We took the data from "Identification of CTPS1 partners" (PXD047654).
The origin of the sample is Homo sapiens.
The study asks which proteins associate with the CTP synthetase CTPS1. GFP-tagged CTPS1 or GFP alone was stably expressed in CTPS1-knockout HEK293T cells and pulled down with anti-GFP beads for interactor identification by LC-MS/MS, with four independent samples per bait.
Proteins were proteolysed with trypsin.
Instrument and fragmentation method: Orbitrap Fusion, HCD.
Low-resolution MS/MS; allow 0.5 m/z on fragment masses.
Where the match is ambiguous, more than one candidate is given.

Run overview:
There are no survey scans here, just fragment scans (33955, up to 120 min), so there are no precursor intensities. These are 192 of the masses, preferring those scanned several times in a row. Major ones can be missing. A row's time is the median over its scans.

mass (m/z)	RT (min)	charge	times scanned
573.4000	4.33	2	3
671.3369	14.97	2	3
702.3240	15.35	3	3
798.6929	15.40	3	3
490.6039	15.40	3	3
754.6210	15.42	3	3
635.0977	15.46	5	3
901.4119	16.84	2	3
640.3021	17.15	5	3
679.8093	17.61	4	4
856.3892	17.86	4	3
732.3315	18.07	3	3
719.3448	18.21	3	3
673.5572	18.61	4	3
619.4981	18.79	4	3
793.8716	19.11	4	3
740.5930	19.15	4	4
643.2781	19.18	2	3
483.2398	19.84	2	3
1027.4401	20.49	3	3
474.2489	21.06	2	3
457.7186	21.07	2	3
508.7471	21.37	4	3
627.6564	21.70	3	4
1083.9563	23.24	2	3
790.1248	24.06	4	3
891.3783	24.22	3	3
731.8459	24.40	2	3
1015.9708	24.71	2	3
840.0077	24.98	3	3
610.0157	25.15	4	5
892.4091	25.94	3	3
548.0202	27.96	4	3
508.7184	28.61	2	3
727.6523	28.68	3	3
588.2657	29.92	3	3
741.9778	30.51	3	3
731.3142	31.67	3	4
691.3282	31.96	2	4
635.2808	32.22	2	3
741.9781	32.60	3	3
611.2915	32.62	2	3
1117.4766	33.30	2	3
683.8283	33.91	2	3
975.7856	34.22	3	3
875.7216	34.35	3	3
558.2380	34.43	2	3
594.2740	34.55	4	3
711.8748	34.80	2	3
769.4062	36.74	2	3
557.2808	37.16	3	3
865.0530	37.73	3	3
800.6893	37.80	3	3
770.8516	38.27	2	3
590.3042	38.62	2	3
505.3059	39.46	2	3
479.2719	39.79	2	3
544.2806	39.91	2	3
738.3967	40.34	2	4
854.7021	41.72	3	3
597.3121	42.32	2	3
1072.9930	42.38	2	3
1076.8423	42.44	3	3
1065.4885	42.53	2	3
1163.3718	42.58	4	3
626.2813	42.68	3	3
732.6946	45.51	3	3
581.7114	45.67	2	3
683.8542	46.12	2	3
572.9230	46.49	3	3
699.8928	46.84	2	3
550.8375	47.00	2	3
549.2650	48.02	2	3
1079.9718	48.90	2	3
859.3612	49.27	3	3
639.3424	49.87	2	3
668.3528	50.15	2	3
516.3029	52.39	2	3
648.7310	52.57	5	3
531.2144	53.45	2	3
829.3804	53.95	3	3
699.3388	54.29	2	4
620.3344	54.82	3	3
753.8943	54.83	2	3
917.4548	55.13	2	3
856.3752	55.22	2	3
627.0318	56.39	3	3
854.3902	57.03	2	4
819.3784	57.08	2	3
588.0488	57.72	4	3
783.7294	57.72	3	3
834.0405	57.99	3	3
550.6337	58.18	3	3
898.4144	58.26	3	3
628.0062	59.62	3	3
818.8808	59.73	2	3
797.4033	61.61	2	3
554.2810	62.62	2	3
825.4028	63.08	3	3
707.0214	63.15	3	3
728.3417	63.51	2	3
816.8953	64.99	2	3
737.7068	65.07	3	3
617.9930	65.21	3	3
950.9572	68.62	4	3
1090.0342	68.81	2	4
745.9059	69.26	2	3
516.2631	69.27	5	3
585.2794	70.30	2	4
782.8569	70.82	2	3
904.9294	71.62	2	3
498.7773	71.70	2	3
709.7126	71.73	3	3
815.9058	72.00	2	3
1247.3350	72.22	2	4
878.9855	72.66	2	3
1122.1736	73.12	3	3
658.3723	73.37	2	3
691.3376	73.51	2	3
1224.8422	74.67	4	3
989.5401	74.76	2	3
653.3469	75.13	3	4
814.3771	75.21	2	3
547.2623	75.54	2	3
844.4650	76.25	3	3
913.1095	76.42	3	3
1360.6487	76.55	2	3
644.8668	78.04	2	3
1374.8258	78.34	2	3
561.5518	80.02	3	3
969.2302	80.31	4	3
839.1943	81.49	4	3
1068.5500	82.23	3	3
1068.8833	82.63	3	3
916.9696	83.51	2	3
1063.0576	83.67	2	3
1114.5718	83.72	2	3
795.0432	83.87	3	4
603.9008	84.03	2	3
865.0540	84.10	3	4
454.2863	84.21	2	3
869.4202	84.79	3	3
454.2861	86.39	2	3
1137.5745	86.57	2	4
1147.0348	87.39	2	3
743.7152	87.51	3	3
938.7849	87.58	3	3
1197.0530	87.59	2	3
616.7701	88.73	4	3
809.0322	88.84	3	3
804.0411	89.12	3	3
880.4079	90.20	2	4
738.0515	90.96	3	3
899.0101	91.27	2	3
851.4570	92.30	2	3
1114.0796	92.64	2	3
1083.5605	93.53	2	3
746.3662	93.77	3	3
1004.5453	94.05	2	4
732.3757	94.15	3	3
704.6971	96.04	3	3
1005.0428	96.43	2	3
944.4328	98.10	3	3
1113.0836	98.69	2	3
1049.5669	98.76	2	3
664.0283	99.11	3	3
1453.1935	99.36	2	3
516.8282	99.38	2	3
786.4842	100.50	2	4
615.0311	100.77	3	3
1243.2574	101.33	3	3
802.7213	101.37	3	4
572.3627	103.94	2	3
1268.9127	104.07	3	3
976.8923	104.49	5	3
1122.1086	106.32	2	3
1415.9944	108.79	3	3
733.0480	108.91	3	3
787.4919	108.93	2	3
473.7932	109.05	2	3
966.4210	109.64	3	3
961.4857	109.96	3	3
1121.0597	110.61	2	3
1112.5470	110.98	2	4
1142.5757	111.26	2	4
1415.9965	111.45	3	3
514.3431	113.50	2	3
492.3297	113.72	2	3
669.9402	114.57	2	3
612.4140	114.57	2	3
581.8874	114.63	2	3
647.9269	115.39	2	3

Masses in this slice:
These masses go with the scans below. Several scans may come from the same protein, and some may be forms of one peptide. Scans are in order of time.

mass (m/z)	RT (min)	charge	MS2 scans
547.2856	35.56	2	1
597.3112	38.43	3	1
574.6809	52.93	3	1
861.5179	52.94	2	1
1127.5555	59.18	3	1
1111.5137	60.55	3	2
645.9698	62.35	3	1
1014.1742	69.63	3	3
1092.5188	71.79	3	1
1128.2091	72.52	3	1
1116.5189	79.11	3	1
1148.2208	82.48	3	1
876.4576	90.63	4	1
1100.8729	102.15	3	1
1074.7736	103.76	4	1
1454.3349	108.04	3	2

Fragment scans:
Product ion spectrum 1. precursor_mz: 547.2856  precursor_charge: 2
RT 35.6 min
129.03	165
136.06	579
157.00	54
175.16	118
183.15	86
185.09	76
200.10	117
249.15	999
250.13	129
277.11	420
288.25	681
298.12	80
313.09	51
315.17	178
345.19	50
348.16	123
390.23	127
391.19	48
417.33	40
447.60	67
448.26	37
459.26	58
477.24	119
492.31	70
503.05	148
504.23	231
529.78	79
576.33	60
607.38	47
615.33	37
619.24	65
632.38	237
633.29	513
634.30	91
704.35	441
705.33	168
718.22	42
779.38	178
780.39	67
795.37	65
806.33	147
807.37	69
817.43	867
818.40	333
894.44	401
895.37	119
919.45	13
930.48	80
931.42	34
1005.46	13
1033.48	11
Annotation:
249.15: a2
817.43: y7
633.29: y5
704.35: y6
277.11: b2
818.40: y7 isotope
705.33: y6 isotope
390.23: b3
175.16: y1
634.30: y5 isotope
930.48: y8
417.33: y3
615.33: y5-H2O
931.42: y8 isotope
919.45: b8
Plausible peptides: {"YLLASENQR": "probable, 90%", "IYAENNTLR": "unlikely, 5%"}
Another sequence also explains some of the peaks.

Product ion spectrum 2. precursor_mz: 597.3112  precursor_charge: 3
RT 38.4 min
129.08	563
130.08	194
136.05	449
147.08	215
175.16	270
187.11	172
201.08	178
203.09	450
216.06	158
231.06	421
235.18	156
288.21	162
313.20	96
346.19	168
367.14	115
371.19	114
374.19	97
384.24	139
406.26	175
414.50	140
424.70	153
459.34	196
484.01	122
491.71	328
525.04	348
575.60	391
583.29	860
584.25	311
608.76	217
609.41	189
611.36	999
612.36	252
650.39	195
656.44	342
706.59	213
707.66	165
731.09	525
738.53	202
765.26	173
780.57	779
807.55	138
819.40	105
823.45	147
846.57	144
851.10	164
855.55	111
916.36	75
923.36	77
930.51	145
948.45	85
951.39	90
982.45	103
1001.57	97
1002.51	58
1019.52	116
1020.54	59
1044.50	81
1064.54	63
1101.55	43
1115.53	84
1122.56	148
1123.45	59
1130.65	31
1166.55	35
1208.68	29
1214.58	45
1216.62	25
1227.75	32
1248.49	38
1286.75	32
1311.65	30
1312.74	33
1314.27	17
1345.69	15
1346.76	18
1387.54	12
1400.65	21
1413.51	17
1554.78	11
Annotation:
780.57: y14++
129.08: y1-H2O
731.09: y13++
203.09: a2
231.06: b2
608.76: y11++
147.08: y1
459.34: y4
406.26: y11+++ or y7-H2O++
346.19: y3
930.51: y8
1001.57: y9
1002.51: y9 isotope
1216.62: y11
1345.69: y12
Plausible peptides: {"TEVDESQATKEILAQK": "confident, 99%"}
Source protein: Disks large-associated protein 5 (DLGAP5, Q15398)

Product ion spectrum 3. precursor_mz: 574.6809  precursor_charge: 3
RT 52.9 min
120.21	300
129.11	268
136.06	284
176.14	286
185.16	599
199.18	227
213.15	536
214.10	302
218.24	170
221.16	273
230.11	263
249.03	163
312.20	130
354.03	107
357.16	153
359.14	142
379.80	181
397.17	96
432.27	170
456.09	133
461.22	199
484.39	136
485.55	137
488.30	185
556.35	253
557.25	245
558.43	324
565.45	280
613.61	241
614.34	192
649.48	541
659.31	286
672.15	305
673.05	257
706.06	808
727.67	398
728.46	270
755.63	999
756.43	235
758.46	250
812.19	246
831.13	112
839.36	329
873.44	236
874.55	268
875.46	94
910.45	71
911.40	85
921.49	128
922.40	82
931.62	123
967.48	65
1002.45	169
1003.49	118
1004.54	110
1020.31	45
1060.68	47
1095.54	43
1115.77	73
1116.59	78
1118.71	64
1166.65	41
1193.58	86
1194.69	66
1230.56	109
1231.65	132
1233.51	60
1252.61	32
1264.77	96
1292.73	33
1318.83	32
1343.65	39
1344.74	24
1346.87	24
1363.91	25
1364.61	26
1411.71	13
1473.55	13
Annotation:
755.63: y14++
706.06: y13++
185.16: a2
649.48: y12++
213.15: b2
565.45: y10++ or a6
129.11: y1-H2O
556.35: y10-H2O++
812.19: y15++
614.34: y11++
218.24: y2
312.20: b3
Plausible peptides: {"VLVLAPTRELANQVAK": "probable, 90%"}
Source protein: ATP-dependent RNA helicase DDX50 (DDX50, Q9BQ39)

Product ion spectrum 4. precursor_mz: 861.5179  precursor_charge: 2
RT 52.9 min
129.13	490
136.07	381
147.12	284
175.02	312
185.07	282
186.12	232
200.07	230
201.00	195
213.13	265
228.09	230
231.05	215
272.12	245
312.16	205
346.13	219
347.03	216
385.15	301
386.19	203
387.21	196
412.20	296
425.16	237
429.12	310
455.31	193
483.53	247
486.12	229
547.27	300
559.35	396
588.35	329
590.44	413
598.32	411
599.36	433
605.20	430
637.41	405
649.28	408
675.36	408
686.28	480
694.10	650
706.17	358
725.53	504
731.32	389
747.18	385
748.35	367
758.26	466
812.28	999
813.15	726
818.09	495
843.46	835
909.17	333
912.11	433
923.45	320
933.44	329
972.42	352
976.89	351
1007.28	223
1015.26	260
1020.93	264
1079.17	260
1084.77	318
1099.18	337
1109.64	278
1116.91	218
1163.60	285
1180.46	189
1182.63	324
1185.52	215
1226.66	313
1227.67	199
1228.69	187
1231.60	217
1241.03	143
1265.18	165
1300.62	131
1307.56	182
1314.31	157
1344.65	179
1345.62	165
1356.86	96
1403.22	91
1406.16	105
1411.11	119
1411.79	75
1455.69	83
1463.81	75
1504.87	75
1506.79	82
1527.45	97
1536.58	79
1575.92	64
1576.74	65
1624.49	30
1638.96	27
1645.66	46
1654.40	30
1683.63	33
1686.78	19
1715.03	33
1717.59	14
Same neutral mass as scan 3, in a different charge state and at about the same time. The peaks in common include scan 3's b2, b3, y12++, y13++ and y15++.
Annotation:
812.28: y15++
725.53: y7-H2O
129.13: y1-H2O
649.28: y12++
559.35: y5
706.17: y13++
1226.66: y11
1163.60: b11
147.12: y1
185.07: a2
213.13: b2
425.16: b4
200.07: y2-H2O
312.16: b3
1227.67: y11 isotope
1504.87: b14
1576.74: b15 isotope
1575.92: b15
Plausible peptides: {"VLVLAPTRELANQVAK": "confident, 99%"}
Source protein: ATP-dependent RNA helicase DDX50 (DDX50, Q9BQ39)

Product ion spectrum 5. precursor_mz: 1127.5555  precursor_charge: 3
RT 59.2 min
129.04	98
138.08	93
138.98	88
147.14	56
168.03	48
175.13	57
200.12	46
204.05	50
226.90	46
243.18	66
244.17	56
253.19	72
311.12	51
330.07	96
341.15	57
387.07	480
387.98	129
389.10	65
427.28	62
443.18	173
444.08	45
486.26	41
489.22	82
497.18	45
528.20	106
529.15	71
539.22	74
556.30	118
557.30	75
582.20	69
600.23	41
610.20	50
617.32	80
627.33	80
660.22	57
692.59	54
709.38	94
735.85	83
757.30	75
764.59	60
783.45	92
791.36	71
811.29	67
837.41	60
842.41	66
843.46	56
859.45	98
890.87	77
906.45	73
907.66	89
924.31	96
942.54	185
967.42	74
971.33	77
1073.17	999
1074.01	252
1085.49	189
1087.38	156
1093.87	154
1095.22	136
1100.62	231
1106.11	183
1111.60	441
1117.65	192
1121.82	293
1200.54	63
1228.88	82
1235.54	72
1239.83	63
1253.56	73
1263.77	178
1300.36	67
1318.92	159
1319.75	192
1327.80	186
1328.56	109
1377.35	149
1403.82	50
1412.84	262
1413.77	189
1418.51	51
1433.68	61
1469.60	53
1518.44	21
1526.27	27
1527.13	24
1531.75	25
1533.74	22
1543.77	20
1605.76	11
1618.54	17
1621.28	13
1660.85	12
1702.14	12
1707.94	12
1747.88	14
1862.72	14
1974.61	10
Annotation:
1073.17: b20-H2O++ or y19-H2O++
1412.84: y25++
1085.49: y9-NH3
1327.80: y23++
942.54: y25+++
1263.77: y22++
443.18: b4
1377.35: y24++
556.30: b5
129.04: y1-H2O
859.45: y7
709.38: b7-NH3
489.22: y4
617.32: y5
627.33: b6
539.22: b5-NH3
967.42: y17++
842.41: y7-NH3
837.41: b8-NH3
147.14: y1
311.12: b3-H2O
1403.82: y25-H2O++
444.08: b4 isotope
1526.27: y27++
1531.75: y13
1747.88: y15
1862.72: y16
1660.85: y14
Plausible peptides: {"LSQNIAVQTDFKTADSEVNTDQDIEKNLDK picked at isotope +1": "confident, 99%"}
Source protein: RING finger protein 214 (RNF214, Q8ND24)

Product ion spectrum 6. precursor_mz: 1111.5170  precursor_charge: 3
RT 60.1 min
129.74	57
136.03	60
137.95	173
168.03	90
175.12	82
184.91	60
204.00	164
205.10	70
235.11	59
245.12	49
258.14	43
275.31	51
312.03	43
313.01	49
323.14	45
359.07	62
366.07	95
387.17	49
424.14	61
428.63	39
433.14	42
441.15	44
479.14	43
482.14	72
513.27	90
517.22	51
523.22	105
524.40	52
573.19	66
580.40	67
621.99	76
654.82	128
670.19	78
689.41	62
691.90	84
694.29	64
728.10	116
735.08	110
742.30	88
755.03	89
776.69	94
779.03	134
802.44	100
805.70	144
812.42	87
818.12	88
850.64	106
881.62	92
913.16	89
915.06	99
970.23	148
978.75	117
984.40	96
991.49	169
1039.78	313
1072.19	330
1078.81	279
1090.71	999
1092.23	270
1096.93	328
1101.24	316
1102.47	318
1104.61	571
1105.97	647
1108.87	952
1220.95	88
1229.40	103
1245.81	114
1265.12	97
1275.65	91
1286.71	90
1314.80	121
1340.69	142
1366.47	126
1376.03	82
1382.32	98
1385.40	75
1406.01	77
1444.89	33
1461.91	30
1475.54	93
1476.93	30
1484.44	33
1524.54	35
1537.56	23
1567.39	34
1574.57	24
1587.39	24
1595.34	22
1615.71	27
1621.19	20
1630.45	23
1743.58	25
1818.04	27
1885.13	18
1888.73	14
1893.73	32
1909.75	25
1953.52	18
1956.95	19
Annotation:
1039.78: b19++
204.00: y2
654.82: b12++
728.10: y13++
523.22: b5
776.69: y14++
881.62: b16-H2O++
1275.65: y22++
742.30: y7-H2O
818.12: y15-H2O++
1376.03: y24++
580.40: b6
694.29: b7
424.14: y8++
1893.73: y17
1461.91: y26++
1630.45: y29++
Plausible peptides: {"AAEHNGNSERIEEIKTPDSFEESQGEEIGK picked at isotope +2": "confident, 98%"}
Source protein: F-actin-uncapping protein LRRC16A (CARMIL1, Q5VZK9)

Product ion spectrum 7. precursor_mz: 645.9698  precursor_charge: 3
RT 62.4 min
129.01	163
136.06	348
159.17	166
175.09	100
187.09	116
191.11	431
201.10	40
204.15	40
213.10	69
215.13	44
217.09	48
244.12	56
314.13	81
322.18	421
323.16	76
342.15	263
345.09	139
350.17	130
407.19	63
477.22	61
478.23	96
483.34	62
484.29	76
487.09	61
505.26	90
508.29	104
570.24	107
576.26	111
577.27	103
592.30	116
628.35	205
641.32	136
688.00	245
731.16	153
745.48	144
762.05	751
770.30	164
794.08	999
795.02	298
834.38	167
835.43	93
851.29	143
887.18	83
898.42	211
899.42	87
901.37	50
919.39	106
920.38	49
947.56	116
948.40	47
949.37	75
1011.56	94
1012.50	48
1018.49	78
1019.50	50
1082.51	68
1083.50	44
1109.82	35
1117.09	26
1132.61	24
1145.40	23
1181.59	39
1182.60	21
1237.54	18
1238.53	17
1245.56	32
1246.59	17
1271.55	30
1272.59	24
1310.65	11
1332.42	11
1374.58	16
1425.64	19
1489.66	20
Annotation:
794.08: y13++
322.18: y2
136.06: immonium Y
688.00: y11++
898.42: y7
159.17: immonium W
770.30: y6
745.48: y12++
641.32: y5
350.17: b2
175.09: y1
478.23: y4
1011.56: y8
899.42: y7 isotope
887.18: y14++
1082.51: y9
1012.50: y8 isotope
1083.50: y9 isotope
1245.56: y10
1489.66: y12
1246.59: y10 isotope
Plausible peptides: {"YWPDEYALKEYGVM[Oxidation]R": "confident, 99%"}
Source protein: Tyrosine-protein phosphatase non-receptor type 11 (PTPN11, Q06124)

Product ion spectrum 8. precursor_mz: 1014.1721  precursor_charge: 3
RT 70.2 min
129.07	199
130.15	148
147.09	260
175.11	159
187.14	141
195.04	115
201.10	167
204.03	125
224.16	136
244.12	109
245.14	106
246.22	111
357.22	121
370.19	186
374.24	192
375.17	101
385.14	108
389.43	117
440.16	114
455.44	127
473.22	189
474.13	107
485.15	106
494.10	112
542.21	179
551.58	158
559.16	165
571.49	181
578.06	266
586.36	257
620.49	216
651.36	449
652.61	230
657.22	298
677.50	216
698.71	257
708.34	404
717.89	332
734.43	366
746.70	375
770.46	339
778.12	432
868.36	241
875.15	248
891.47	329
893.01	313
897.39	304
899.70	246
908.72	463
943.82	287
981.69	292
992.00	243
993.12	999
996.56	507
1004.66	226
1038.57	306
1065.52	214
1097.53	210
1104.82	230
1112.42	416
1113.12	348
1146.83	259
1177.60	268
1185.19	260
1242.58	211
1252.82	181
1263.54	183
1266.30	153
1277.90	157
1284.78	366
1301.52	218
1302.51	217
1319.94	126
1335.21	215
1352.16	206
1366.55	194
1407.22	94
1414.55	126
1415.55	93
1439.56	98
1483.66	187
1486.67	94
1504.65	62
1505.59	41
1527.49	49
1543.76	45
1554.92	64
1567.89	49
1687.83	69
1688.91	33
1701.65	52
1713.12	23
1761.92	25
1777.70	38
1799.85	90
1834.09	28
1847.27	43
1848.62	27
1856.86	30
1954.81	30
Annotation: no ion series assigned
Plausible peptides: no peptide assigned

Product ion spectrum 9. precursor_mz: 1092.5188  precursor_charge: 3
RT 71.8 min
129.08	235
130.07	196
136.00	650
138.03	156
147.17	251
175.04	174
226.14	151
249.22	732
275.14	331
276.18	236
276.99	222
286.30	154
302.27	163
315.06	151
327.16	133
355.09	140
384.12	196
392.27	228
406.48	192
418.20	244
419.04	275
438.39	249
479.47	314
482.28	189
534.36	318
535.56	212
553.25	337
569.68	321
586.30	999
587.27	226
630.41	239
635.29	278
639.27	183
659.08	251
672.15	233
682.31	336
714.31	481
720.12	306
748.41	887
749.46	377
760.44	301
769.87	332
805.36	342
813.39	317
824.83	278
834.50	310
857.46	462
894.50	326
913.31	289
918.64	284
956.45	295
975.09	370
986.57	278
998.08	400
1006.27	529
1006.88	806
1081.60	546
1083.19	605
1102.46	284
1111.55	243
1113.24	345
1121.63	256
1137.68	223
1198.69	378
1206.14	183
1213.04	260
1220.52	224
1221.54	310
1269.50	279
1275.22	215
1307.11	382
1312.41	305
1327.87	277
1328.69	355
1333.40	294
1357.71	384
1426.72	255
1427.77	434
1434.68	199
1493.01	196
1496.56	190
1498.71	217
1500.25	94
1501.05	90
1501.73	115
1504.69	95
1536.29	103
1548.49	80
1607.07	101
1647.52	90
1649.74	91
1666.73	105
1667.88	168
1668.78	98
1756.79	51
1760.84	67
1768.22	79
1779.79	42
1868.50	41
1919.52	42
Annotation:
249.22: a2
136.00: immonium Y
1357.71: y23++
1307.11: y22++
805.36: y20+++ or y13++
553.25: y4
682.31: y5
275.14: y2
894.50: y7
760.44: b14-H2O++
913.31: y15++
1102.46: b10-H2O
635.29: a6 or y10++
824.83: b15-H2O++
147.17: y1
438.39: y3
129.08: y1-H2O
392.27: b3
1137.68: y9
1496.56: y12
138.03: y2++
1666.73: b15
1500.25: y26++
1779.79: b16
Plausible peptides: {"YLDGLTAERTSQN[Deamidated]SELNNMQDLVEDYKK": "possible, 55%", "YLDGLTAERTSQ[Deamidated]NSELNNMQDLVEDYKK": "unlikely, 25%", "something else": "unlikely, 20%"}
Too few site-determining ions to place the modification firmly.
Source protein: Keratin, type II cytoskeletal 2 epidermal (KRT2, P35908) (or a close relative), a common contaminant, if the peptide is right

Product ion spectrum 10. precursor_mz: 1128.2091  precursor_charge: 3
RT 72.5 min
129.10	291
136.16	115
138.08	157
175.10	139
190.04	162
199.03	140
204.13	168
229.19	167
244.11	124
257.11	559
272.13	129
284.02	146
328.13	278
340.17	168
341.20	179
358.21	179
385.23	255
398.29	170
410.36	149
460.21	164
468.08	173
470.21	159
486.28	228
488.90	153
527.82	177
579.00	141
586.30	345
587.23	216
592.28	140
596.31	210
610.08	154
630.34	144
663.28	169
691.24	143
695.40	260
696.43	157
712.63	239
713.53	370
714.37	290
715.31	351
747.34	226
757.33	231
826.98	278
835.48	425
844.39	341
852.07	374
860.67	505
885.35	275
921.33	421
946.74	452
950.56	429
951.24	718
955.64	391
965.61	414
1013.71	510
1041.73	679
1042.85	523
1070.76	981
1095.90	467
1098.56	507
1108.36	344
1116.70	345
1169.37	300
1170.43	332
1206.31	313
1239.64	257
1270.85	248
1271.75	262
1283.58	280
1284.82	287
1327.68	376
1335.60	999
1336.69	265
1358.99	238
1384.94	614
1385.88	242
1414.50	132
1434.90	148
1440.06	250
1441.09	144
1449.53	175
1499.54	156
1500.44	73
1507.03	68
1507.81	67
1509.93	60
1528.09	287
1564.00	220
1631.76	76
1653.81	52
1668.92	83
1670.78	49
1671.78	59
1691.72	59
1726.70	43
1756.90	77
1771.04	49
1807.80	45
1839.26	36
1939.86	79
Annotation:
1335.60: y29++
1070.76: y24++
1384.94: y30++
257.11: b3
921.33: y21++
713.53: b8
1170.43: y26++
1206.31: y27++
129.10: b2
1528.09: y33++
1283.58: y14
826.98: y19-H2O++
328.13: b4
695.40: b8-H2O
385.23: b5
1440.06: y31-H2O++
1270.85: y28++
757.33: y17++
486.28: b6
596.31: b7-H2O
527.82: y11++
229.19: a3
1499.54: y32++
244.11: y2
1671.78: y19 isotope
1670.78: y19
Plausible peptides: {"GAQAGTQVEEAEAEAVAVASGTAGGDDGGASGRPLPK picked at isotope +1": "probable, 90%"}
Source protein: Anion exchange protein 2 (SLC4A2, P04920)

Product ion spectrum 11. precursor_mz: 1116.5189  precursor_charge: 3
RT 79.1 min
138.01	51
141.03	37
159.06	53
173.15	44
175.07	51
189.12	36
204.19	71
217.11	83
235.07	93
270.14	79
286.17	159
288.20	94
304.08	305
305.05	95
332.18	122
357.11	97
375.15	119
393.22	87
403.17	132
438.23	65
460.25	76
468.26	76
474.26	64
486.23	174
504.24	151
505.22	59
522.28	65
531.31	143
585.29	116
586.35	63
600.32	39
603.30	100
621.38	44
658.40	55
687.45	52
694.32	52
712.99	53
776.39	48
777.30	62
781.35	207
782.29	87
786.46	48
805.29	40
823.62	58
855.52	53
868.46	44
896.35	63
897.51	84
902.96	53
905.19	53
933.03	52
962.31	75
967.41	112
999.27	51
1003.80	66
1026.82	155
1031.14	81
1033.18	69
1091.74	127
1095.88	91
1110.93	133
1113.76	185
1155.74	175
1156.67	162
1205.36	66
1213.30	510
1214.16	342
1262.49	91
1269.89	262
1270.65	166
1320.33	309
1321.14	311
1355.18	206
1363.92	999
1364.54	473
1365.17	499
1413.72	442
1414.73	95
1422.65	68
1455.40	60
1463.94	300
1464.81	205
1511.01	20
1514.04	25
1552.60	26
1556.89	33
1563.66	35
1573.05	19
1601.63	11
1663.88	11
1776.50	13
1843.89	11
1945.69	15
Annotation:
1363.92: y24++
1213.30: y21++
1320.33: y23++
304.08: b3-H2O
1463.94: y26++
1269.89: y22++
781.35: y7
1155.74: y20++
1026.82: y18++
504.24: b5-H2O
531.31: y5
403.17: b4-H2O
332.18: y3
967.41: y9
603.30: b6-H2O
235.07: b2
393.22: a4
782.29: y7 isotope
897.51: y16++
217.11: b2-H2O
460.25: y4
1422.65: y13
522.28: b5
896.35: y8
505.22: b5-H2O isotope
694.32: y6
776.39: y14++
621.38: b6
Plausible peptides: {"FSSVTVSTIDEEEEEIEAREVADSYAQNAK picked at isotope +1": "likely, 80%", "something else": "unlikely, 20%"}
Source protein: STING ER exit protein (STEEP1, Q9H5V9), if the peptide is right

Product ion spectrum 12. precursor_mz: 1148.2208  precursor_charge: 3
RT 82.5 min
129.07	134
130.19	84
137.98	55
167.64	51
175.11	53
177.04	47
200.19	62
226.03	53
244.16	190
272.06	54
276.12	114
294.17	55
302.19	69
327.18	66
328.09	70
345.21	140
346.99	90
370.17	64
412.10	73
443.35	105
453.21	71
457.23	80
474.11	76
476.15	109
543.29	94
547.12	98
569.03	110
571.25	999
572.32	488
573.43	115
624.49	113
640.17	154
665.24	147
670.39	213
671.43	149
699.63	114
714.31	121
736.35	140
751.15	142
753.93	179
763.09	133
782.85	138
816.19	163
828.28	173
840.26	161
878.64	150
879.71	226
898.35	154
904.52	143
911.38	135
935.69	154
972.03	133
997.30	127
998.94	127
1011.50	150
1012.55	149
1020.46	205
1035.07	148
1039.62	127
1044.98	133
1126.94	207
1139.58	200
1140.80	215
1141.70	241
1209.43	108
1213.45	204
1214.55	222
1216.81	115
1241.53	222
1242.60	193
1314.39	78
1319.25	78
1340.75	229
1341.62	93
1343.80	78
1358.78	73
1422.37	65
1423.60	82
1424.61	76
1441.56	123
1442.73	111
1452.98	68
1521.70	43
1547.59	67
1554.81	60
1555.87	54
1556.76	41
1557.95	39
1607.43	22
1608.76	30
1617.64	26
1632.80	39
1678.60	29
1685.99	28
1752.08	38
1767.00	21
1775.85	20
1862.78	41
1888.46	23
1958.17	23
Annotation:
571.25: y5
572.32: y5 isotope
1340.75: y12
1241.53: y11
1140.80: y10
670.39: y6
1242.60: y11 isotope
244.16: y2
828.28: b15-H2O++
898.35: y8
345.21: y3
129.07: y1-H2O
1441.56: y13
276.12: b2
1442.73: y13 isotope
476.15: b4
547.12: b5 or b10++
1341.62: y12 isotope
346.99: b3
457.23: y4-NH3
474.11: y4
328.09: y3-NH3
327.18: y3-H2O
1554.81: y14
1555.87: y14 isotope
Plausible peptides: {"FQAEASEKDSSSMM[Oxidation]QTLLTVTQNVEVPETPK picked at isotope +1": "likely, 75%", "FQAEASEKDSSSM[Oxidation]MQTLLTVTQNVEVPETPK picked at isotope +1": "unlikely, 25%"}
Too few site-determining ions to place the modification firmly.
Source protein: Melanoma-associated antigen D2 (MAGED2, Q9UNF1)

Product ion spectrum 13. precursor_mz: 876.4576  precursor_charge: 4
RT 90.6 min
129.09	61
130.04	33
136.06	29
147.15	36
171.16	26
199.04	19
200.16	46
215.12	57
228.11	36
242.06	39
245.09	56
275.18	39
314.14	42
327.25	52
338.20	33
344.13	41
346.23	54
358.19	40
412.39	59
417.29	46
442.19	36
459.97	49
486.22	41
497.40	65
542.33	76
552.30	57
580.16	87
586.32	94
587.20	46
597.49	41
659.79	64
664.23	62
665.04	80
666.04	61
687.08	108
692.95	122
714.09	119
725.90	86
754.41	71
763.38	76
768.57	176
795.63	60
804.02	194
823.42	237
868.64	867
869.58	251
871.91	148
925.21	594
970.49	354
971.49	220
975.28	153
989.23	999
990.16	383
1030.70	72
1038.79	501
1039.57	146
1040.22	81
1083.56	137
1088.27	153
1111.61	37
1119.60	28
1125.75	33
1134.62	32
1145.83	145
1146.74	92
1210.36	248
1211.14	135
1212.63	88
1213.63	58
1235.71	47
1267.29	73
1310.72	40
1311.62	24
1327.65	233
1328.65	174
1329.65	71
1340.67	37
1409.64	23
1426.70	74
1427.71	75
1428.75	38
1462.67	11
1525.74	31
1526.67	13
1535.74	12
Annotation:
989.23: b19++
868.64: b17++
925.21: b18++
1038.79: b20++
970.49: y8
1210.36: b23++
823.42: y7 or b8
1327.65: y11
971.49: y8 isotope
804.02: b16++
768.57: b15++
1328.65: y11 isotope
1088.27: b21++
871.91: prec-H2O++++
1145.83: b22++
1083.56: y9
692.95: b20+++
714.09: y12++
687.08: b14++
1212.63: y10
580.16: y5
725.90: b21+++
763.38: y13++
542.33: y9++
1427.71: y12 isotope
1426.70: y12
497.40: b10++
1213.63: y10 isotope
552.30: b5
346.23: y3
327.25: b3
1235.71: b13
417.29: y4
275.18: y2
147.15: y1
1525.74: y13
136.06: immonium Y
1409.64: y12-NH3
1526.67: y13 isotope
1535.74: b15
Plausible peptides: {"RGLPQLGTLGAGNHYAEIQVVDEIFNEYAAKK picked at isotope +1": "likely, 70%", "RGLPQLGTLGAGNHYAEIQ[Deamidated]VVDEIFNEYAAKK": "unlikely, 20%"}
The 1 Da shift has two readings: isotope or deamidation.
Source protein: RNA-splicing ligase RtcB homolog (RTCB, Q9Y3I0)

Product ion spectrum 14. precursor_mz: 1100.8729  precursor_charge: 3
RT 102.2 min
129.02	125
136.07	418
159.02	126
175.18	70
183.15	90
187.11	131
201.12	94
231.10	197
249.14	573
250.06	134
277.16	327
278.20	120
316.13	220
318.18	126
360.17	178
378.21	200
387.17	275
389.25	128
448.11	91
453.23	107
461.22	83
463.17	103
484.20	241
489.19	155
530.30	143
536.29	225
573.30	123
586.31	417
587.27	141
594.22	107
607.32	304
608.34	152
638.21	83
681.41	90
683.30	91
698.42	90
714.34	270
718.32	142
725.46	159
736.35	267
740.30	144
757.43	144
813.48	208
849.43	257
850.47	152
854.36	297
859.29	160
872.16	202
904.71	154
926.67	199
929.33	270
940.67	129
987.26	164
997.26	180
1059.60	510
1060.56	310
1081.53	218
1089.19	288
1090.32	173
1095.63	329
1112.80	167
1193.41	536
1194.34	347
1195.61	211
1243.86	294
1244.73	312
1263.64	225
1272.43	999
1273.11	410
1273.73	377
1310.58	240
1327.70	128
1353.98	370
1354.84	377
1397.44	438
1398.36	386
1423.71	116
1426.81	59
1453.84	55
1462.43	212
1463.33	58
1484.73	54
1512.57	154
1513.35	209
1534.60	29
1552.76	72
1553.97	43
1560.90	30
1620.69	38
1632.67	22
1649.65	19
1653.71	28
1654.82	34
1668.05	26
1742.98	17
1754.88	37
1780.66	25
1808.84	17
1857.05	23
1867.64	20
Annotation:
1272.43: y24++
249.14: a2
1193.41: y22++
1059.60: y10
1397.44: y26++
136.07: immonium Y
1273.73: b23-H2O++
1353.98: y25++
277.16: b2
1244.73: y12
1060.56: y10 isotope
607.32: y6
1243.86: y23++
929.33: y17++
736.35: y7
849.43: y8
1310.58: b12-H2O
536.29: y5
378.21: b3
360.17: b3-H2O
489.19: b4-H2O
1512.57: y28++
850.47: y8 isotope
608.34: y6 isotope
757.43: b6
530.30: y10++
718.32: y7-H2O
389.25: y4
129.02: y1-H2O
594.22: b5
201.12: y2-NH3
1484.73: b27++
1857.05: y17
Plausible peptides: {"YLTESYGTGQDIDDRIVEANPLLEAFGNAK picked at isotope +1": "likely, 70%", "YLTESYGTGQDIDDRIVEAN[Deamidated]PLLEAFGNAK": "unlikely, 5%", "YLTESYGTGQ[Deamidated]DIDDRIVEANPLLEAFGNAK": "unlikely, 5%", "something else": "unlikely, 20%"}
Source protein: Isoform 6 of Unconventional myosin-VI (MYO6, Q9UM54-6) (or a close relative)

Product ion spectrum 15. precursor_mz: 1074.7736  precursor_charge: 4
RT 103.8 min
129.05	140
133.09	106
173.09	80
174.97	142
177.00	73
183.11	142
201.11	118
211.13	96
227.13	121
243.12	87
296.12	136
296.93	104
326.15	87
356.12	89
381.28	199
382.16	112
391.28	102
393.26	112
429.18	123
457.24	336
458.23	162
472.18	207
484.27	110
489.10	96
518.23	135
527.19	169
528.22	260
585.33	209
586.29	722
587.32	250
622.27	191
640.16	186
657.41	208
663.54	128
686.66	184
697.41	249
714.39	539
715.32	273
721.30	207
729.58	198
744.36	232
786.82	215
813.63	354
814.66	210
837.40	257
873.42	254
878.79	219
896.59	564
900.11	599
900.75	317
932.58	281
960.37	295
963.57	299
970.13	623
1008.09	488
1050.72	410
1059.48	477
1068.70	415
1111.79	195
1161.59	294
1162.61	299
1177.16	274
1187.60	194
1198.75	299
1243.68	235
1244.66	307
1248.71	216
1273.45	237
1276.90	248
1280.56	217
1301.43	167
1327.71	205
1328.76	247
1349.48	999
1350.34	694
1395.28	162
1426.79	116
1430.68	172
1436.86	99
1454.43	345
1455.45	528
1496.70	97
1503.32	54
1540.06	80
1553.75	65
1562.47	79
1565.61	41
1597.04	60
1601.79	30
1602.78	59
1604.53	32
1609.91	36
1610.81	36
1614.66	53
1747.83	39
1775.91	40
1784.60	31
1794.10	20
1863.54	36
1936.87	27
Annotation:
1455.45: y27++
1059.48: y10
813.63: y22+++
457.24: y4
900.75: b16++
1161.59: b10
528.22: y5
873.42: y8
1273.45: y12
1243.68: b23-H2O++
744.36: y7
1280.56: y34+++ or b35+++
1248.71: y23++
786.82: b14++
657.41: y6
1430.68: b26++
174.97: y1
183.11: b2-H2O
201.11: b2
1426.79: y26++ or b13-H2O
1436.86: y13
173.09: a2
1553.75: b28-H2O++
1503.32: b27-H2O++
1565.61: y14
1775.91: y16-NH3
Plausible peptides: {"EAGLSWKEFLPEGQDIGAFVAEQ[Deamidated]KVEYTLGEESEAPGQR": "possible, 40%", "EAGLSWKEFLPEGQDIGAFVAEQKVEYTLGEESEAPGQR picked at isotope +1": "possible, 40%", "EAGLSWKEFLPEGQ[Deamidated]DIGAFVAEQKVEYTLGEESEAPGQR": "unlikely, 5%"}
Source protein: Eukaryotic translation initiation factor 4 gamma 1 (EIF4G1, Q04637)

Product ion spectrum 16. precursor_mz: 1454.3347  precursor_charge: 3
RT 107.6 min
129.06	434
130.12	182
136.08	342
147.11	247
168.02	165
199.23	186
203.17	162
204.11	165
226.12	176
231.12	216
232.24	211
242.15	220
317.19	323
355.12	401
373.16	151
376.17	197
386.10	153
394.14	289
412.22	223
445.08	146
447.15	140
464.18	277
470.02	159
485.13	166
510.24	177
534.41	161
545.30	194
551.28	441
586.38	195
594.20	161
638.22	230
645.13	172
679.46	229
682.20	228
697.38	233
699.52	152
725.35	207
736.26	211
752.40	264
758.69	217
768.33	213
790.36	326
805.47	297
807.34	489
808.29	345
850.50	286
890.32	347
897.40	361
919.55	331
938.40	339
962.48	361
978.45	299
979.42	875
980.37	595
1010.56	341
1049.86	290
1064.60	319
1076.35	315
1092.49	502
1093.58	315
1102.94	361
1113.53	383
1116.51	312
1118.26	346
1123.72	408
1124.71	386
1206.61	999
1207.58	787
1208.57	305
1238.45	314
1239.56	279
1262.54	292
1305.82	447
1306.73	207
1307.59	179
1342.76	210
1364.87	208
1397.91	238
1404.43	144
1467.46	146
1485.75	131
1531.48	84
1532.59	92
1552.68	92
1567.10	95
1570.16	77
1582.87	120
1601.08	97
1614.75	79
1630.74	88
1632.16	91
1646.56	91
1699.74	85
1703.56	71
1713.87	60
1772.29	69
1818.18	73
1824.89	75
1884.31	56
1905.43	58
Annotation:
1206.61: y11
979.42: y9
1207.58: y11 isotope
980.37: y9 isotope
1092.49: y10
807.34: y7
1305.82: y12
551.28: y5
129.06: y1-H2O
1123.72: b11
355.12: b4-H2O
897.40: b9
1010.56: b10
790.36: y7-NH3
317.19: y3
1093.58: y10 isotope
464.18: y4
147.11: y1
679.46: y6
242.15: y2-H2O or b3-H2O
1306.73: y12 isotope
373.16: b4
447.15: y4-NH3
1582.87: b15
1552.68: y27-H2O++
1713.87: b16
1905.43: b34++
Plausible peptides: {"TASIKPEVALLDTQDMENM[Oxidation]SDDDGWEFVNLGDQQSFGIK picked at isotope +1": "likely, 75%", "TASIKPEVALLDTQDMEN[Deamidated]M[Oxidation]SDDDGWEFVNLGDQQSFGIK": "unlikely, 5%", "something else": "unlikely, 20%"}
Source protein: Importin-5 (IPO5, O00410), if the peptide is right

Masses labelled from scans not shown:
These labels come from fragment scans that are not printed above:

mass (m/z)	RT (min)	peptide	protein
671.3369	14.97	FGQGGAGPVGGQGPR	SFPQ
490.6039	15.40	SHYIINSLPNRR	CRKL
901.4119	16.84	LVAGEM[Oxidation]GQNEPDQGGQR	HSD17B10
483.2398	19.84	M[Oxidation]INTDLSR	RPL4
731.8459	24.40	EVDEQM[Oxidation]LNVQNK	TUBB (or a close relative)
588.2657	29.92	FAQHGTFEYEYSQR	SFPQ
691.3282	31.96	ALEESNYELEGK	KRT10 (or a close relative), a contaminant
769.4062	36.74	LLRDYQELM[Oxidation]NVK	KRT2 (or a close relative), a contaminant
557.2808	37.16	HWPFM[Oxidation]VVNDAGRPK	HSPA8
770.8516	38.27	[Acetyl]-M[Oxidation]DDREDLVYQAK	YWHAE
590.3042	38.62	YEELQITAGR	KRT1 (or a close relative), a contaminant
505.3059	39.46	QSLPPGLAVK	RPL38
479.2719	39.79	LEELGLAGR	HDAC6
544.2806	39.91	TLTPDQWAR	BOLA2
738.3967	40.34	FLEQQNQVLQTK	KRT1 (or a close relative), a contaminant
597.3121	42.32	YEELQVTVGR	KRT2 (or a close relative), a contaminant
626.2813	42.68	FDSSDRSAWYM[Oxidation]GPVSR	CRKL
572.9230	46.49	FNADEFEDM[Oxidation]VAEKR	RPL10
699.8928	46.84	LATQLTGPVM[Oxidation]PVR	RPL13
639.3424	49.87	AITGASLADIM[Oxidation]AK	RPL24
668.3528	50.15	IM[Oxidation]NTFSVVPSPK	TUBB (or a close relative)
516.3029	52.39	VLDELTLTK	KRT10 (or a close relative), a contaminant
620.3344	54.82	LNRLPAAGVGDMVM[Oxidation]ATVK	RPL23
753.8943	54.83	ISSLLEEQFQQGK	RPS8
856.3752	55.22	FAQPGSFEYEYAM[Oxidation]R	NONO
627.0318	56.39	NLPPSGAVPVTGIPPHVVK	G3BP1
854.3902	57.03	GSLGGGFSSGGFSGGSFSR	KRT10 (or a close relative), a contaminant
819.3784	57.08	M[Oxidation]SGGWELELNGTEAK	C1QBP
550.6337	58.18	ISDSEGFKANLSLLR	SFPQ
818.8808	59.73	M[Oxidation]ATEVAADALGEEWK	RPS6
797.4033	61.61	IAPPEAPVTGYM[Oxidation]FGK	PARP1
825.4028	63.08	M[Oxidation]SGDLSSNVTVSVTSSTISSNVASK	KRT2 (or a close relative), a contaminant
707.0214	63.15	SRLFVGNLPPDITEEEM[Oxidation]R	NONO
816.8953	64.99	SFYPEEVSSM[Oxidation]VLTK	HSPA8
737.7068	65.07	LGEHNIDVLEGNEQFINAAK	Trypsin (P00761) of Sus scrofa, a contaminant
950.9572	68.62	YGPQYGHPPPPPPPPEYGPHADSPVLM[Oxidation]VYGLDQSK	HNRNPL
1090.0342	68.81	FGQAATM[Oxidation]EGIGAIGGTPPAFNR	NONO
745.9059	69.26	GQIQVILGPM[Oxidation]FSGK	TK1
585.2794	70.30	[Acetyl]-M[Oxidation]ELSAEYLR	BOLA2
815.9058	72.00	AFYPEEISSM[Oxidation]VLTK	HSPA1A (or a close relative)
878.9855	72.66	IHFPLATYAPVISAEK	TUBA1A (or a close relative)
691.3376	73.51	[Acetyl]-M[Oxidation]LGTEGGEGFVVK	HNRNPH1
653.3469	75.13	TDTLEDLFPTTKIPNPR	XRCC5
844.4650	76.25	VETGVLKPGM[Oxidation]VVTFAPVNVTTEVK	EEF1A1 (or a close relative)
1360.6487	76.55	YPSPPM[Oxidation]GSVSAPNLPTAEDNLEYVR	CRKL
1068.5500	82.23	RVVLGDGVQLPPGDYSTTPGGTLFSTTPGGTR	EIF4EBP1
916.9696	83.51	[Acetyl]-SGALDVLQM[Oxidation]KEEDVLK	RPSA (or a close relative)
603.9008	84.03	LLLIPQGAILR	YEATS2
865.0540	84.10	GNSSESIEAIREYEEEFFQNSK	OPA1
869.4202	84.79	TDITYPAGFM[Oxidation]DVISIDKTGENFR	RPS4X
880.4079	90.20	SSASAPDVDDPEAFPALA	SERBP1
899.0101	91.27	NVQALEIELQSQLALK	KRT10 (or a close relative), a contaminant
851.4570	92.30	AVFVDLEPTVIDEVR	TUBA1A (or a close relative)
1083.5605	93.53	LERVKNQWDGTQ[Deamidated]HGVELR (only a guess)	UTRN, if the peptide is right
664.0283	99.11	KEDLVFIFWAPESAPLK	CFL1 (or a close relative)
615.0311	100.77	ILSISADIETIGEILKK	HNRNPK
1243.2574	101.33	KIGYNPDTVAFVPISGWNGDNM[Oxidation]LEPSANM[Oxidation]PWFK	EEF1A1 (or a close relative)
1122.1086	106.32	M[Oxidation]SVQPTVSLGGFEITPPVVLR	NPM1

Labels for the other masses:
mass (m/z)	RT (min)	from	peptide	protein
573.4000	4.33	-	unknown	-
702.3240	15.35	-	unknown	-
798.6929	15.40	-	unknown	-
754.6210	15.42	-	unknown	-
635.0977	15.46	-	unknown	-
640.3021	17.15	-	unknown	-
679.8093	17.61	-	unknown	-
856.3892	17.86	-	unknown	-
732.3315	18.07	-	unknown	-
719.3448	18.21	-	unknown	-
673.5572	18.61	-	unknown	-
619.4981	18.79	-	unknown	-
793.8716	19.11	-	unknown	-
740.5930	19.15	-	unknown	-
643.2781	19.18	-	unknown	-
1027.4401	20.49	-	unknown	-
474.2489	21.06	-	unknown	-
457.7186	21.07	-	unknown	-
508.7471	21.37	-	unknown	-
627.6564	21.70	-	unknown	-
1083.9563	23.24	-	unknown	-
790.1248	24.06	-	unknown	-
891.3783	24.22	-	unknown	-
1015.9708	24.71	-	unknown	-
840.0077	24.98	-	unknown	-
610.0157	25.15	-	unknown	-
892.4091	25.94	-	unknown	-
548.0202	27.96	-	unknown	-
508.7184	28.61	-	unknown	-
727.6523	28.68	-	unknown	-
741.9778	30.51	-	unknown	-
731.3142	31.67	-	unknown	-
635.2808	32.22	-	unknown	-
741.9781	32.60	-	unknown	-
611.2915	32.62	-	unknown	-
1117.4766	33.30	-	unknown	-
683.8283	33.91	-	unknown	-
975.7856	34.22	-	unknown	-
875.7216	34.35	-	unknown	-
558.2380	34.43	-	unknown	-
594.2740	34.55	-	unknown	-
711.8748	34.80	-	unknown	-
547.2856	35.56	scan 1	YLLASENQR	-
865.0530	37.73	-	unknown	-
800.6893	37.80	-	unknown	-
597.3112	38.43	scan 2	TEVDESQATKEILAQK	DLGAP5
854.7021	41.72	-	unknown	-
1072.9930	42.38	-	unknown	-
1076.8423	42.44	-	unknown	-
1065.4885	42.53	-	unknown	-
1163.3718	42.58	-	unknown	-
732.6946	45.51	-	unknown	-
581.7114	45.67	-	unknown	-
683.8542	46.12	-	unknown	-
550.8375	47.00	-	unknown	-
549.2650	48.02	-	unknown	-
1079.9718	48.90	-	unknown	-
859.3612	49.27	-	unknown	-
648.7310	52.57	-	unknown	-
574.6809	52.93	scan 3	VLVLAPTRELANQVAK	DDX50
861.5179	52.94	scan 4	VLVLAPTRELANQVAK	DDX50
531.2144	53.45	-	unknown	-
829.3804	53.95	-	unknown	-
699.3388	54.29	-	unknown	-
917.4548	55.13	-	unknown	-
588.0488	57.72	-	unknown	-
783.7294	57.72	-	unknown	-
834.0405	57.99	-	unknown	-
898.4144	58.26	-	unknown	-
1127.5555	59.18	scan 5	LSQNIAVQTDFKTADSEVNTDQDIEKNLDK picked at isotope +1	RNF214
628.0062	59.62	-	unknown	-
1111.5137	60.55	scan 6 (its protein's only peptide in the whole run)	AAEHNGNSERIEEIKTPDSFEESQGEEIGK picked at isotope +2	CARMIL1 (rests on one peptide)
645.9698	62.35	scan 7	YWPDEYALKEYGVM[Oxidation]R	PTPN11
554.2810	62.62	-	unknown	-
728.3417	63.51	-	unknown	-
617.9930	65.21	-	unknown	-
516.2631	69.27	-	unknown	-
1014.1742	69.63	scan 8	unknown	-
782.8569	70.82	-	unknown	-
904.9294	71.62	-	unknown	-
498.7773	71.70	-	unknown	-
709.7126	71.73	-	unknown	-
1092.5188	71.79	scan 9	YLDGLTAERTSQN[Deamidated]SELNNMQDLVEDYKK (uncertain)	KRT2 (or a close relative), a contaminant, if the peptide is right
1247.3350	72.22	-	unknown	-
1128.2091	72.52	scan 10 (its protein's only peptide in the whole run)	GAQAGTQVEEAEAEAVAVASGTAGGDDGGASGRPLPK picked at isotope +1	SLC4A2 (rests on one peptide)
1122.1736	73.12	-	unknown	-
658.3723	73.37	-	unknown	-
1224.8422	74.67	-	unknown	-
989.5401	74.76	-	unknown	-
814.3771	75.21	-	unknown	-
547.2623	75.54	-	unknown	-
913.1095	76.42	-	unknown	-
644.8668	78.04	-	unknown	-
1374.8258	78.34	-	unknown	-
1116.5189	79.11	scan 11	FSSVTVSTIDEEEEEIEAREVADSYAQNAK picked at isotope +1 (uncertain)	STEEP1, if the peptide is right
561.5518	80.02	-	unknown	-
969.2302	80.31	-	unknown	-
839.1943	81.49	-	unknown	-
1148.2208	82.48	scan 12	FQAEASEKDSSSMM[Oxidation]QTLLTVTQNVEVPETPK picked at isotope +1 (site uncertain)	MAGED2
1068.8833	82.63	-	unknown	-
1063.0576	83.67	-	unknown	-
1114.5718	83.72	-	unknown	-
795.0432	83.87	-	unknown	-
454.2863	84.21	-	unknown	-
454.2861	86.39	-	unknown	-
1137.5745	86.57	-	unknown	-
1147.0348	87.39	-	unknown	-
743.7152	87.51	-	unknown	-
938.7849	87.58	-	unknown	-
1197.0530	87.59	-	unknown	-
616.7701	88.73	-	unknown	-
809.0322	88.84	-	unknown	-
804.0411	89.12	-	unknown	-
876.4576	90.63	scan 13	RGLPQLGTLGAGNHYAEIQVVDEIFNEYAAKK picked at isotope +1 (uncertain)	RTCB
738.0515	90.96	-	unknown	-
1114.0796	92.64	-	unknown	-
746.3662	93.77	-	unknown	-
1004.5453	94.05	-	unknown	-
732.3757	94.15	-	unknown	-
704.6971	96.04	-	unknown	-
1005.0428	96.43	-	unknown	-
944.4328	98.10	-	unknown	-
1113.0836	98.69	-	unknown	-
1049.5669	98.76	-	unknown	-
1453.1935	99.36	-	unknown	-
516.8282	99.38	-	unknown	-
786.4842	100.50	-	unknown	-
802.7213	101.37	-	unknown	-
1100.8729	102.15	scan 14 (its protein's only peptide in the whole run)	YLTESYGTGQDIDDRIVEANPLLEAFGNAK picked at isotope +1 (modification uncertain)	MYO6 (or a close relative) (rests on one peptide)
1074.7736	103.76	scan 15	EAGLSWKEFLPEGQDIGAFVAEQ[Deamidated]KVEYTLGEESEAPGQR (modification uncertain)	EIF4G1
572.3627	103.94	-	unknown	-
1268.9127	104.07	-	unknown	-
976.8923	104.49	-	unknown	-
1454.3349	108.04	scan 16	TASIKPEVALLDTQDMENM[Oxidation]SDDDGWEFVNLGDQQSFGIK picked at isotope +1 (uncertain)	IPO5, if the peptide is right
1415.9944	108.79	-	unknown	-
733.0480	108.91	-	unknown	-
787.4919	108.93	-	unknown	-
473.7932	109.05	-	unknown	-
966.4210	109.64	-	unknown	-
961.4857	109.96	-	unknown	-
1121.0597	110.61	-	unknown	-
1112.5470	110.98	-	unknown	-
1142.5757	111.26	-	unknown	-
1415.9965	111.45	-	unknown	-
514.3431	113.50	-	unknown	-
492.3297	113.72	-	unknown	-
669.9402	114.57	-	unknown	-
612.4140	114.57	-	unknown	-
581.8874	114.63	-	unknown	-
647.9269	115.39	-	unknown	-